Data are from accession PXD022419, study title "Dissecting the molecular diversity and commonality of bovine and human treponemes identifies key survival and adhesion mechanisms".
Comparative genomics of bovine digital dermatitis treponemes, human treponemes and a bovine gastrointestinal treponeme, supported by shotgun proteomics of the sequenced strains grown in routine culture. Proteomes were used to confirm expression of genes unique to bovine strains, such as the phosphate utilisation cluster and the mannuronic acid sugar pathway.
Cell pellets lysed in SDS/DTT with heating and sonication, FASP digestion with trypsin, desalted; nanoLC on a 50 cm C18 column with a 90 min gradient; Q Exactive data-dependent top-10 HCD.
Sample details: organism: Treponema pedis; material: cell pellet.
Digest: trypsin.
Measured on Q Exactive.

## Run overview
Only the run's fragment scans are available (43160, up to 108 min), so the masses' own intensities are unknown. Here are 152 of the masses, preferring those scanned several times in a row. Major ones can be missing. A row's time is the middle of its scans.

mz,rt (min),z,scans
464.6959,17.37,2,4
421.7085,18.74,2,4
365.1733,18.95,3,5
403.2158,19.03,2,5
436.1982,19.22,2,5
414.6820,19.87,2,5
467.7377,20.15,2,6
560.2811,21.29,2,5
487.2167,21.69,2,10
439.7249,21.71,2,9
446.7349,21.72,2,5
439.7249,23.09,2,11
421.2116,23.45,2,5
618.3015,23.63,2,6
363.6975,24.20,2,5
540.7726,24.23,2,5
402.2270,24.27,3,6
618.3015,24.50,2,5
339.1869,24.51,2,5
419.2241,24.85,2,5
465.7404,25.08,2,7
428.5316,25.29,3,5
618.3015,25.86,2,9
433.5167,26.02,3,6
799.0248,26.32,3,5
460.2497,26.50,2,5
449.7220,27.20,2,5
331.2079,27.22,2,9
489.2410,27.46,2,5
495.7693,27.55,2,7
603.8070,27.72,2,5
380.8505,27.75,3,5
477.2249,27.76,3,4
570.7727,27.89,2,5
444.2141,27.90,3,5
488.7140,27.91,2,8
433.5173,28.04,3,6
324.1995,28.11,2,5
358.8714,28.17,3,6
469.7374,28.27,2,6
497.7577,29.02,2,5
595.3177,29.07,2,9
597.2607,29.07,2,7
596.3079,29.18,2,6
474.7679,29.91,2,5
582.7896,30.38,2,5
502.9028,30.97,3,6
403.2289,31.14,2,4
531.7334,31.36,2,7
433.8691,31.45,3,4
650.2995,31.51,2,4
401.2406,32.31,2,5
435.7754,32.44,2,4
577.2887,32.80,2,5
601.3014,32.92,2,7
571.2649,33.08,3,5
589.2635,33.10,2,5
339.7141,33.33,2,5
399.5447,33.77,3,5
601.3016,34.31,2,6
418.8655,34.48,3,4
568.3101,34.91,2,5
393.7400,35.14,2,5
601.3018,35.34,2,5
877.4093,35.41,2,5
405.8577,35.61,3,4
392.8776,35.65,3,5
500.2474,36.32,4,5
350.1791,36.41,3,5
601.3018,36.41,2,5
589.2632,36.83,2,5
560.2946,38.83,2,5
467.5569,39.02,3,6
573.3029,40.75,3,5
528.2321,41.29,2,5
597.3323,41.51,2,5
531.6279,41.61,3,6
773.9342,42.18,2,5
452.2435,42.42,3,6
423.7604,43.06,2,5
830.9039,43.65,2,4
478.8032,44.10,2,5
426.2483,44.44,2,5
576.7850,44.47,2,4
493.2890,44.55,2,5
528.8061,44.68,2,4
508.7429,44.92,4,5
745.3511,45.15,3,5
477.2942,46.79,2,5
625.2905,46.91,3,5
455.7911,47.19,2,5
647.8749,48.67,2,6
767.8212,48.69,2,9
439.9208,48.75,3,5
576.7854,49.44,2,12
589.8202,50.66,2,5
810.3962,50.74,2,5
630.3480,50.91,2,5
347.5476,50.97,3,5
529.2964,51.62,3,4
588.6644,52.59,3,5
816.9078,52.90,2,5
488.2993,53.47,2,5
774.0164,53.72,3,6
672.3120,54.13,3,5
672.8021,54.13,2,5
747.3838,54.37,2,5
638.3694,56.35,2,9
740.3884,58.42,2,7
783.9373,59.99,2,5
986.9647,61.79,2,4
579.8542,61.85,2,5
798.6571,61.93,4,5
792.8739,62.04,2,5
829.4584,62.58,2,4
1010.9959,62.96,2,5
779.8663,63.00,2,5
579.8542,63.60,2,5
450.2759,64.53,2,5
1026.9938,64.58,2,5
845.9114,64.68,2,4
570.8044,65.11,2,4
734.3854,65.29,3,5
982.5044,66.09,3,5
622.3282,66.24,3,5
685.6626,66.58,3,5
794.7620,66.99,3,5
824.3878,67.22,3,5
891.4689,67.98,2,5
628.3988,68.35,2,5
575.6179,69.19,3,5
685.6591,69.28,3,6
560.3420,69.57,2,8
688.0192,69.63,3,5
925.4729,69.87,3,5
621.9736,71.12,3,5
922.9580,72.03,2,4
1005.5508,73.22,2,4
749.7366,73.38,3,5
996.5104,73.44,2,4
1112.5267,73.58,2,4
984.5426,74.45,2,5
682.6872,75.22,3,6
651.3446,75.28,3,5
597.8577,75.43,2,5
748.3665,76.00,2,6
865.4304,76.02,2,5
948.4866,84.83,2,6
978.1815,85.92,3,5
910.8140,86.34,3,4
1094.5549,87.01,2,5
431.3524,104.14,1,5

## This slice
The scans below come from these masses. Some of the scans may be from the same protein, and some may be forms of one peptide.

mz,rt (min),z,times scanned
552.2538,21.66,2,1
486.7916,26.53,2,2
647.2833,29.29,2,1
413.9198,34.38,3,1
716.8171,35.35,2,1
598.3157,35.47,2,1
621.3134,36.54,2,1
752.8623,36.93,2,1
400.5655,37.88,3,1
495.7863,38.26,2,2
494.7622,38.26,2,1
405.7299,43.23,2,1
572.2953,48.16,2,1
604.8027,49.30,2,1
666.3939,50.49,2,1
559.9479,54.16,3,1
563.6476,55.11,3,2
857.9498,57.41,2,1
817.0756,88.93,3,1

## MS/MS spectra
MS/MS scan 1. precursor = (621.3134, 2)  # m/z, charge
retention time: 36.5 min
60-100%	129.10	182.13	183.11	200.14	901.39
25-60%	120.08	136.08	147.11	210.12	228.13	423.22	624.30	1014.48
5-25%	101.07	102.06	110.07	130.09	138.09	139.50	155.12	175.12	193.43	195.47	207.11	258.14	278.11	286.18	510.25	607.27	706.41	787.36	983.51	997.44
Matched peaks: 147.11 [y1 +K], 423.22 [y3 +FE], 510.25 [y4 +S], 624.30 [y5 +N], 787.36 [y6 +Y], 901.39 [y7 +N], 1014.48 [y8 +I], 228.13 [b2 +QV], 129.10 [y1-H2O], 130.09 [y1-NH3], 258.14 [y2-H2O], 607.27 [y5-NH3], 210.12 [b2-H2O], 101.07 [a1], 200.14 [a2], 120.08 [imm. F], 136.08 [imm. Y]
Call: QVINYNSFEK (prob. 99%)
From: Uncharacterized protein (TPE_2518, S5ZX13, Treponema pedis)

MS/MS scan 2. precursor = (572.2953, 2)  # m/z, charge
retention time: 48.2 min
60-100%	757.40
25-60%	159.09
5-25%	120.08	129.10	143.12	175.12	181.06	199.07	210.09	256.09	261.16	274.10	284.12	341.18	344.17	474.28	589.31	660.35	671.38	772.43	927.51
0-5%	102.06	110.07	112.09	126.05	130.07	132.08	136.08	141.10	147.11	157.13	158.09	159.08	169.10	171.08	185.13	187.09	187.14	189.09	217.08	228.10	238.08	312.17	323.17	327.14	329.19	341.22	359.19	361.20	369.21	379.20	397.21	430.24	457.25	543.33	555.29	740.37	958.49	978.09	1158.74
Matched peaks: 175.12 [y1 +R], 361.20 [y2 +W], 474.28 [y3 +I], 589.31 [y4 +D], 660.35 [y5 +A], 757.40 [y6 +P], 379.20 [y6 2+], 927.51 [y8 +GI], 217.08 [b2 +ES], 274.10 [b3 +G], 158.09 [y1-NH3], 344.17 [y2-NH3], 457.25 [y3-NH3], 740.37 [y6-NH3], 199.07 [b2-H2O], 256.09 [b3-H2O], 102.06 [a1], 189.09 [a2], 141.10 [int PA-CO], 169.10 [int PA], 284.12 [int PAD], 397.21 [int IPAD], 112.09 [imm. R-NH3], 159.09 [imm. W]
Call: ESGIPADIWR (prob. 99%)
From: Methionine--tRNA ligase (metG, S5ZL14, Treponema pedis)

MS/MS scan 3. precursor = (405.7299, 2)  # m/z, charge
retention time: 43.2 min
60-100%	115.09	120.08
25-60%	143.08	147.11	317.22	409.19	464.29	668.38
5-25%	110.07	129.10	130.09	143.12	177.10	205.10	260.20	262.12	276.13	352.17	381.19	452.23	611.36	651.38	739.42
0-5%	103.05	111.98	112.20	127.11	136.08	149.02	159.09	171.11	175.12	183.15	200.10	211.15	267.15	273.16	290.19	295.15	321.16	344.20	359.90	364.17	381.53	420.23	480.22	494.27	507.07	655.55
Matched peaks: 147.11 [y1 +K], 260.20 [y2 +I], 317.22 [y3 +G], 464.29 [y4 +F], 611.36 [y5 +F], 668.38 [y6 +G], 739.42 [y7 +A], 143.08 [b2 +AA], 200.10 [b3 +G], 129.10 [y1-H2O], 130.09 [y1-NH3], 115.09 [a2], 143.12 [int GI-CO], 171.11 [int GI], 177.10 [int GF-CO], 205.10 [int GF], 267.15 [int FF-CO], 276.13 [int AGF], 295.15 [int FF], 352.17 [int GFF], 409.19 [int GFFG], 120.08 [imm. F]
Call: AAGFFGIK (prob. 99%)
From: Methionine--tRNA ligase (metG, S5ZL14, Treponema pedis)

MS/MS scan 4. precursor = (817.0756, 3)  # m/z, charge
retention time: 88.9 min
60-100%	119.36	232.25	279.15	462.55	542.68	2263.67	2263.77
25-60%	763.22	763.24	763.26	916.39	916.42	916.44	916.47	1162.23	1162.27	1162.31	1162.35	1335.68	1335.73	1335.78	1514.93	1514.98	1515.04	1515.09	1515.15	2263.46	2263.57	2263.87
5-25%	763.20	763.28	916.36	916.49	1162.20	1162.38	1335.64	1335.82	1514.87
Matched peaks: no assignments
Call: no reliable match

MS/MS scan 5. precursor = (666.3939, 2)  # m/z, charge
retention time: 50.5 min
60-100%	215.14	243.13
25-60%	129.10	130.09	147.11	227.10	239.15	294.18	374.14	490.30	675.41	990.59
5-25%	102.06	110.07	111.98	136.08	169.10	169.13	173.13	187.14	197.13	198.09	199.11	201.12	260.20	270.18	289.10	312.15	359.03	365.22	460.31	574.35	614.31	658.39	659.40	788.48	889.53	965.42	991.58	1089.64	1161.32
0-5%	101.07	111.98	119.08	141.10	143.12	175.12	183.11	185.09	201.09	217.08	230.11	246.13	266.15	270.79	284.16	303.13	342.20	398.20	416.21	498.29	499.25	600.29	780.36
Matched peaks: 147.11 [y1 +K], 260.20 [y2 +I], 460.31 [y4 +SI], 574.35 [y5 +N], 675.41 [y6 +T], 788.48 [y7 +I], 889.53 [y8 +T], 990.59 [y9 +T], 1089.64 [y10 +V], 243.13 [b2 +IE], 342.20 [b3 +V], 129.10 [y1-H2O], 130.09 [y1-NH3], 658.39 [y6-NH3], 215.14 [a2], 173.13 [int VT-CO], 183.11 [int VT-H2O], 201.12 [int VT], 303.13 [int TNS], 102.06 [imm. E]
Call: IEVTTITNSIIK (prob. 99%)
From: Uncharacterized protein (TPE_2518, S5ZX13, Treponema pedis)

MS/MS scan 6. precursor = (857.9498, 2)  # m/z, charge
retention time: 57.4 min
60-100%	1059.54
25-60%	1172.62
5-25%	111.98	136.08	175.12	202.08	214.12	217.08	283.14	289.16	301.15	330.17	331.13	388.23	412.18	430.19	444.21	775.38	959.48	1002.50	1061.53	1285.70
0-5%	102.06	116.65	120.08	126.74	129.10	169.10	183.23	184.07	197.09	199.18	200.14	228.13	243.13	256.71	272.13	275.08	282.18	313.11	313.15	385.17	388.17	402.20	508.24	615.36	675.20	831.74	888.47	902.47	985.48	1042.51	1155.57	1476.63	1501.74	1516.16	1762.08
Matched peaks: 175.12 [y1 +R], 289.16 [y2 +N], 388.23 [y3 +V], 615.36 [y5 +NL], 775.38 [y6 +C(+57.02)], 888.47 [y7 +L], 1002.50 [y8 +N], 1059.54 [y9 +G], 1172.62 [y10 +I], 1285.70 [y11 +L], 214.12 [b2 +VN], 301.15 [b3 +S], 430.19 [b4 +E], 272.13 [y2-NH3], 985.48 [y8-NH3], 1042.51 [y9-NH3], 1155.57 [y10-NH3], 197.09 [b2-NH3], 283.14 [b3-H2O], 412.18 [b4-H2O], 402.20 [a4], 184.07 [int NS-H2O], 200.14 [int NL-CO], 202.08 [int NS], 217.08 [int SE], 228.13 [int NL], 243.13 [int EL], 275.08 [int C(+57.02)N], 313.11 [int NSE-H2O], 330.17 [int SEL], 331.13 [int NSE], 388.17 [int NLC(+57.02)], 444.21 [int NSEL], 102.06 [imm. E]
Call: VNSELIGNLC(+57.02)NLVNR (prob. 99%)
From: Methionine--tRNA ligase (metG, S5ZL14, Treponema pedis)

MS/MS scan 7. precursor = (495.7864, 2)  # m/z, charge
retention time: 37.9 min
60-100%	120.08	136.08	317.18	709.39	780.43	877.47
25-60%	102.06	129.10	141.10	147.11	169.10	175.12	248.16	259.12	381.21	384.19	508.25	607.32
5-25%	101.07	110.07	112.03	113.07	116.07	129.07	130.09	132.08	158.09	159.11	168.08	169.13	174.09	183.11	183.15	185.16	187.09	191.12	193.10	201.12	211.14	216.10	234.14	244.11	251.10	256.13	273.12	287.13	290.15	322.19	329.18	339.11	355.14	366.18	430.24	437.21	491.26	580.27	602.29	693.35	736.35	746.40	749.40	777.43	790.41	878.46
Matched peaks: 147.11 [y1 +K], 234.14 [y2 +S], 381.21 [y3 +F], 709.39 [y6 +SQI], 780.43 [y7 +A], 877.47 [y8 +P], 211.14 [b2 +IP], 129.10 [y1-H2O], 130.09 [y1-NH3], 430.24 [y8-H2O 2+], 183.15 [a2], 256.13 [int PAS], 287.13 [int ASQ], 329.18 [int SQI], 384.19 [int PASQ], 101.07 [imm. Q], 120.08 [imm. F]
Call: IPASQIFSK (prob. 98%)
From: Methionine--tRNA ligase (metG, S5ZL14, Treponema pedis)

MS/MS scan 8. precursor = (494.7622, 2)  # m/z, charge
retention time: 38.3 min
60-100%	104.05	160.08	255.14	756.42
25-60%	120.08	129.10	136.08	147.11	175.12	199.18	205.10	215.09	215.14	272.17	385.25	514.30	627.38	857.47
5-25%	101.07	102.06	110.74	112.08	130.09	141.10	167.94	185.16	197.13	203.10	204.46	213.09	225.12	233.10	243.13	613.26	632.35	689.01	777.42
Matched peaks: 175.12 [y1 +R], 272.17 [y2 +P], 385.25 [y3 +I], 514.30 [y4 +E], 627.38 [y5 +I], 756.42 [y6 +E], 857.47 [y7 +T], 233.10 [b2 +MT], 255.14 [y2-NH3], 215.09 [b2-H2O], 205.10 [a2], 215.14 [int EI-CO], 225.12 [int EI-H2O], 243.13 [int EI], 102.06 [imm. E], 104.05 [imm. M]
Call: MTEIEIPR (prob. 99%)
From: Uncharacterized protein (TPE_2518, S5ZX13, Treponema pedis)

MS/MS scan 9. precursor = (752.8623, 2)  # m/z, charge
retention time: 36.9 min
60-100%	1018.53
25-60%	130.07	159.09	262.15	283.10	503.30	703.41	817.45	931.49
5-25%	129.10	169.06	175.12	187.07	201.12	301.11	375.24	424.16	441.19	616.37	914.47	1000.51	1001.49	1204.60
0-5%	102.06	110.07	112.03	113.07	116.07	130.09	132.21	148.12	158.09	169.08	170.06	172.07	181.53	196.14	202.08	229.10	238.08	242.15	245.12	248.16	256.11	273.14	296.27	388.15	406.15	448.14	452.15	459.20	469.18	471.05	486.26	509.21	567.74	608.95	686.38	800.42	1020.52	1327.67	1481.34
Matched peaks: 175.12 [y1 +R], 262.15 [y2 +S], 375.24 [y3 +I], 503.30 [y4 +Q], 616.37 [y5 +I], 703.41 [y6 +S], 817.45 [y7 +N], 931.49 [y8 +N], 1018.53 [y9 +S], 1204.60 [y10 +W], 187.07 [b2 +EG], 301.11 [b3 +N], 158.09 [y1-NH3], 245.12 [y2-NH3], 486.26 [y4-NH3], 686.38 [y6-NH3], 800.42 [y7-NH3], 914.47 [y8-NH3], 1000.51 [y9-H2O], 1001.49 [y9-NH3], 169.06 [b2-H2O], 283.10 [b3-H2O], 469.18 [b4-H2O], 102.06 [a1], 172.07 [int GN], 201.12 [int SI], 202.08 [int SN], 229.10 [int NN], 242.15 [int IQ], 159.09 [imm. W]
Call: EGNWSNNSIQISR (prob. 99%)
From: Methionine--tRNA ligase (metG, S5ZL14, Treponema pedis)

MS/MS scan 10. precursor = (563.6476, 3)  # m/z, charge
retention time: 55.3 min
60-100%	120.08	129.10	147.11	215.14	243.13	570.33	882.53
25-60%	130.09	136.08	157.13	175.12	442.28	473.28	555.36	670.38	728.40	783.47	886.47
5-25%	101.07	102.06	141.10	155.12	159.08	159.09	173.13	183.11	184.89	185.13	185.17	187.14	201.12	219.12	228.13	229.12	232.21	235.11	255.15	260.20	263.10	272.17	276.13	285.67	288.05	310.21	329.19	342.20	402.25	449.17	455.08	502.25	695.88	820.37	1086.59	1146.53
Matched peaks: 175.12 [y1 +R], 402.25 [y3 +VQ], 473.28 [y4 +A], 570.33 [y5 +P], 285.67 [y5 2+], 329.19 [y6 2+ +S], 728.40 [y7 +A], 886.47 [y9 +SA], 1086.59 [y11 +SI], 215.14 [b2 +IT], 310.21 [b3-H2O], 187.14 [a2], 101.07 [imm. Q], 120.08 [imm. F]
Call: ITLFQSISAASPAVQR (prob. 90%)
From: Uncharacterized protein (TPE_2518, S5ZX13, Treponema pedis)
Likely interfering peptide: IEVIDLGIPR, charge 2, m/z 562.84; its peaks: 243.13 [b2], 272.17 [y2], 342.20 [b3], 442.28 [y4], 555.36 [y5], 670.38 [y6], 783.47 [y7]

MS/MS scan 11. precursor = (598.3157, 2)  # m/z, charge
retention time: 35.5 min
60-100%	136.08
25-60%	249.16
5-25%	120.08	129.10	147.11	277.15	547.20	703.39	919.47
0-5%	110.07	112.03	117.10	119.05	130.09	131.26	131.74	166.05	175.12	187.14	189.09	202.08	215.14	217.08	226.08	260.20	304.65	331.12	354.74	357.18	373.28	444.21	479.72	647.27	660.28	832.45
Matched peaks: 147.11 [y1 +K], 260.20 [y2 +L], 373.28 [y3 +L], 703.39 [y6 +SNE], 919.47 [y8 +SE], 277.15 [b2 +YI], 129.10 [y1-H2O], 130.09 [y1-NH3], 249.16 [a2], 189.09 [int SE-CO], 202.08 [int SN], 217.08 [int SE], 331.12 [int ESN], 357.18 [int NEL], 444.21 [int SNEL], 136.08 [imm. Y]
Call: YISESNELLK (prob. 99%)
From: Uncharacterized protein (TPE_2518, S5ZX13, Treponema pedis)

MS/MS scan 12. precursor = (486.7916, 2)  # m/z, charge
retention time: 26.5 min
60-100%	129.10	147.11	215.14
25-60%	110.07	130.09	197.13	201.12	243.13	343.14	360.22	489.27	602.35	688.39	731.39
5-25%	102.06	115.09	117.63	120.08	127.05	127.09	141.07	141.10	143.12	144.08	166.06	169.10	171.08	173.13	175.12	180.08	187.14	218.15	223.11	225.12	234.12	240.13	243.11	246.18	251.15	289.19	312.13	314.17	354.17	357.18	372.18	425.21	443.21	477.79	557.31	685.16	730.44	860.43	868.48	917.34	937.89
Matched peaks: 147.11 [y1 +K], 246.18 [y2 +V], 360.22 [y3 +N], 489.27 [y4 +E], 602.35 [y5 +L], 730.44 [y6 +K], 243.13 [b2 +EL], 129.10 [y1-H2O], 130.09 [y1-NH3], 225.12 [b2-H2O], 102.06 [a1], 215.14 [a2], 477.79 [precursor-H2O 2+], 357.18 [int LEN]
Call: ELKLENVK (prob. 99%)
From: Methionine--tRNA ligase (metG, S5ZL14, Treponema pedis)

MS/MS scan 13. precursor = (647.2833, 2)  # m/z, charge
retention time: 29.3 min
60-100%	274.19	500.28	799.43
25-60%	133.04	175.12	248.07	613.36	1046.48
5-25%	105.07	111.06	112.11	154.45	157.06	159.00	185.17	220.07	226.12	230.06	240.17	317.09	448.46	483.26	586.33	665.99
Matched peaks: 175.12 [y1 +R], 274.19 [y2 +V], 500.28 [y4 +PE], 613.36 [y5 +I], 799.43 [y7 +GE], 1046.48 [y9 +SC(+57.02)], 248.07 [b2 +C(+57.02)S], 483.26 [y4-NH3], 230.06 [b2-H2O], 317.09 [b3-H2O], 133.04 [a1], 220.07 [a2]
Call: C(+57.02)SSC(+57.02)GEIPEVR (prob. 99%)
From: Methionine--tRNA ligase (metG, S5ZL14, Treponema pedis)

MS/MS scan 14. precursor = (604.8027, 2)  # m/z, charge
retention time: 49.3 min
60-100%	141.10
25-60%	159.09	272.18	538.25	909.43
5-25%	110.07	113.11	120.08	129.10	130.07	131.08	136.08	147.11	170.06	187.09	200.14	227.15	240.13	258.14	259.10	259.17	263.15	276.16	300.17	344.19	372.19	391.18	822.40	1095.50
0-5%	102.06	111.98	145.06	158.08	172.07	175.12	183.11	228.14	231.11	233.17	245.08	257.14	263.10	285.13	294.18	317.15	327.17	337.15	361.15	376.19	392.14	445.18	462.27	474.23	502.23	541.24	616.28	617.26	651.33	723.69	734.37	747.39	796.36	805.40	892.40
Matched peaks: 147.11 [y1 +K], 276.16 [y2 +E], 391.18 [y3 +D], 538.25 [y4 +F], 651.33 [y5 +I], 822.40 [y7 +GN], 909.43 [y8 +S], 1095.50 [y9 +W], 300.17 [b2 +IW], 129.10 [y1-H2O], 258.14 [y2-H2O], 892.40 [y8-NH3], 541.24 [b5-NH3], 272.18 [a2], 145.06 [int SG], 172.07 [int GN], 200.14 [int NI-CO], 228.14 [int NI], 245.08 [int DE], 259.10 [int SGN], 263.10 [int FD], 372.19 [int SGNI], 376.19 [int IFD], 392.14 [int FDE], 445.18 [int WSGN], 102.06 [imm. E], 120.08 [imm. F], 159.09 [imm. W]
Call: IWSGNIFDEK (prob. 99%)
From: Methionine--tRNA ligase (metG, S5ZL14, Treponema pedis)

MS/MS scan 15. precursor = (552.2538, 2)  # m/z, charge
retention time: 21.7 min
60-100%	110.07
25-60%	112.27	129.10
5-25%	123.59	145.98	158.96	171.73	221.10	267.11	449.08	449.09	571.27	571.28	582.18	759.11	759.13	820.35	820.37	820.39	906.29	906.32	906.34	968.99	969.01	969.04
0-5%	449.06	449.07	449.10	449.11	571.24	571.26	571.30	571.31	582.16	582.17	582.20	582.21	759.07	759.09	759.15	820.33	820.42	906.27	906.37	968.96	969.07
Matched peaks: no assignments
Call: not identified

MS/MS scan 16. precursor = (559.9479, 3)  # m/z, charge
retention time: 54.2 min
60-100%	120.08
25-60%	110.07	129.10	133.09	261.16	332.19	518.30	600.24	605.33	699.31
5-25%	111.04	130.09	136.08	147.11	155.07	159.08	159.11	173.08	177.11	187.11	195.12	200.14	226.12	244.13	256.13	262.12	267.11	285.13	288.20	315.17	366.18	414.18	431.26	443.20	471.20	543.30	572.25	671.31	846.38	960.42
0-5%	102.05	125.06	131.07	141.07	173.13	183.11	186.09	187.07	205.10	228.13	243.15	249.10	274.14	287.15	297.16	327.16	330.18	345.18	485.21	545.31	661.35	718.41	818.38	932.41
Matched peaks: 147.11 [y1 +K], 261.16 [y2 +N], 332.19 [y3 +A], 431.26 [y4 +V], 518.30 [y5 +S], 605.33 [y6 +S], 718.41 [y7 +L], 187.07 [b2 +DA], 471.20 [b4 +FH], 600.24 [b5 +E], 699.31 [b6 +V], 846.38 [b7 +F], 960.42 [b8 +N], 129.10 [y1-H2O], 130.09 [y1-NH3], 243.15 [y2-H2O], 244.13 [y2-NH3], 315.17 [y3-NH3], 159.08 [a2], 443.20 [a4], 572.25 [a5], 159.11 [int SV-CO], 186.09 [int AN], 187.11 [int SV], 200.14 [int NL-CO], 228.13 [int NL], 249.10 [int HE-H2O], 256.13 [int SSV-H2O], 262.12 [int FN], 267.11 [int HE], 274.14 [int SSV], 285.13 [int FH], 345.18 [int SSVA], 366.18 [int HEV], 414.18 [int FHE], 102.05 [imm. E], 110.07 [imm. H], 120.08 [imm. F]
Call: DAFHEVFNLSSVANK (prob. 99%)
From: Methionine--tRNA ligase (metG, S5ZL14, Treponema pedis)

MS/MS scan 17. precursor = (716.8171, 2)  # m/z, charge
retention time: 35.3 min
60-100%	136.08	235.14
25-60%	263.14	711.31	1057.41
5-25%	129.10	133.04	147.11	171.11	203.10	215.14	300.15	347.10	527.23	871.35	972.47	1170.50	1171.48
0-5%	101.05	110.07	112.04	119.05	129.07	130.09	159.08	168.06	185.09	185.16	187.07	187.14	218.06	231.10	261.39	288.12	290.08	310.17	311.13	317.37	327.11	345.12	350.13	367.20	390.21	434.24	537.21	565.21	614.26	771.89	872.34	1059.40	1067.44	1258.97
Matched peaks: 147.11 [y1 +K], 310.17 [y2 +Y], 367.20 [y3 +G], 527.23 [y4 +C(+57.02)], 614.26 [y5 +S], 711.31 [y6 +P], 871.35 [y7 +C(+57.02)], 1057.41 [y9 +GE], 1170.50 [y10 +L], 263.14 [b2 +YV], 129.10 [y1-H2O], 130.09 [y1-NH3], 235.14 [a2], 159.08 [int GE-CO], 171.11 [int LG], 185.09 [int PS], 187.07 [int GE], 218.06 [int C(+57.02)G], 290.08 [int EC(+57.02)], 300.15 [int LGE], 327.11 [int C(+57.02)PS-H2O], 345.12 [int C(+57.02)PS], 347.10 [int GEC(+57.02)], 565.21 [int PSC(+57.02)GY], 133.04 [imm. C(cam)], 136.08 [imm. Y]
Call: YVLGEC(+57.02)PSC(+57.02)GYK (prob. 99%)
From: Methionine--tRNA ligase (metG, S5ZL14, Treponema pedis)

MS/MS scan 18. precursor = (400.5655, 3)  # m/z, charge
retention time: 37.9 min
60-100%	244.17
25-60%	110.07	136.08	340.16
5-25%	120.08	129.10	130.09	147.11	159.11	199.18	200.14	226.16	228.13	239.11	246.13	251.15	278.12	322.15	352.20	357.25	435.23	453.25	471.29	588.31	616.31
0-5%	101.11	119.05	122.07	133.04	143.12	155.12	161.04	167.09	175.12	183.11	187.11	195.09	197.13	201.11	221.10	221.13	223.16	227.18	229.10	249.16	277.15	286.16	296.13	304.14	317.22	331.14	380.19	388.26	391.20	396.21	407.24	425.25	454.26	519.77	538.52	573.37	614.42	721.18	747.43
Matched peaks: 147.11 [y1 +K], 244.17 [y2 +P], 357.25 [y3 +L], 471.29 [y4 +N], 747.43 [y6 +YI], 340.16 [b3 +TTH], 453.25 [b4 +L], 616.31 [b5 +Y], 129.10 [y1-H2O], 130.09 [y1-NH3], 226.16 [y2-H2O], 322.15 [b3-H2O], 435.23 [b4-H2O], 425.25 [a4], 588.31 [a5], 200.14 [int IN-CO], 221.10 [int TH-H2O], 223.16 [int HL-CO], 228.13 [int IN], 239.11 [int TH], 249.16 [int LY-CO], 251.15 [int HL], 277.15 [int LY], 352.20 [int THL], 391.20 [int YIN], 101.11 [imm. K], 110.07 [imm. H], 136.08 [imm. Y]
Call: TTHLYINLPK (prob. 95%)
From: Methionine--tRNA ligase (metG, S5ZL14, Treponema pedis)

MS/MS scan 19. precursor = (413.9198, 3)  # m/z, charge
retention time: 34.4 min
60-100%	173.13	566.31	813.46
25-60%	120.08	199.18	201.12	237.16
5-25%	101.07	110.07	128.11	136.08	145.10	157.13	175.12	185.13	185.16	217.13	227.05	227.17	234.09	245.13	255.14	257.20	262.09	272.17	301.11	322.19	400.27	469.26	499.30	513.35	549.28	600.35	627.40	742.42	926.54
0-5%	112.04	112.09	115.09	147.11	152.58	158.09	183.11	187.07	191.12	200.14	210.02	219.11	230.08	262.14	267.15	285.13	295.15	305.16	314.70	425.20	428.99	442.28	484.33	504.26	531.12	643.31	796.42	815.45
Matched peaks: 175.12 [y1 +R], 272.17 [y2 +P], 400.27 [y3 +K], 513.35 [y4 +L], 627.40 [y5 +N], 742.42 [y6 +D], 813.46 [y7 +A], 926.54 [y8 +I], 201.12 [b2 +TV], 158.09 [y1-NH3], 255.14 [y2-NH3], 796.42 [y7-NH3], 183.11 [b2-H2O], 173.13 [a2], 157.13 [int IA-CO], 185.13 [int IA], 187.07 [int AD], 199.18 [int II-CO], 227.17 [int II], 230.08 [int DN], 301.11 [int ADN], 112.09 [imm. R-NH3]
Call: TVIIADNLKPR (prob. 99%)
From: Methionine--tRNA ligase (metG, S5ZL14, Treponema pedis)

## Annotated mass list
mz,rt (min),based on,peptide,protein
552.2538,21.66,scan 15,unknown,-
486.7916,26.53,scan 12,ELKLENVK,metG
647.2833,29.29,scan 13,C(+57.02)SSC(+57.02)GEIPEVR,metG
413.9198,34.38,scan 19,TVIIADNLKPR,metG
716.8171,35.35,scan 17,YVLGEC(+57.02)PSC(+57.02)GYK,metG
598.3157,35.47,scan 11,YISESNELLK,Uncharacterized protein (S5ZX13)
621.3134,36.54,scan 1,QVINYNSFEK,Uncharacterized protein (S5ZX13)
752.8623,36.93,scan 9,EGNWSNNSIQISR,metG
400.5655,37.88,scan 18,TTHLYINLPK,metG
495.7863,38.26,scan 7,IPASQIFSK,metG
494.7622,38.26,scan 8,MTEIEIPR,Uncharacterized protein (S5ZX13)
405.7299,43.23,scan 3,AAGFFGIK,metG
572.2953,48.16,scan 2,ESGIPADIWR,metG
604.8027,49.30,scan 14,IWSGNIFDEK,metG
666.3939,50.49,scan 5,IEVTTITNSIIK,Uncharacterized protein (S5ZX13)
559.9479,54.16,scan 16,DAFHEVFNLSSVANK,metG
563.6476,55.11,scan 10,ITLFQSISAASPAVQR,Uncharacterized protein (S5ZX13)
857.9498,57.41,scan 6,VNSELIGNLC(+57.02)NLVNR,metG
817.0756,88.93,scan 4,unknown,-

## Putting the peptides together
- Scans 1, 5, 8, 10 and 11: 5 peptides of Uncharacterized protein (TPE_2518, S5ZX13, Treponema pedis). These scans cover residues 65-72, 351-360, 366-381, 398-407 and 432-443 of its 467 residues.
- Scans 2, 3, 6, 7, 9, 12, 13, 14, 16, 17, 18 and 19: 12 peptides of Methionine--tRNA ligase (metG, S5ZL14, Treponema pedis). These scans cover residues 139-150, 174-184, 186-195, 210-222, 352-361, 385-399, 462-476, 523-540, 616-624, 677-687 and 782-789 of its 794 residues.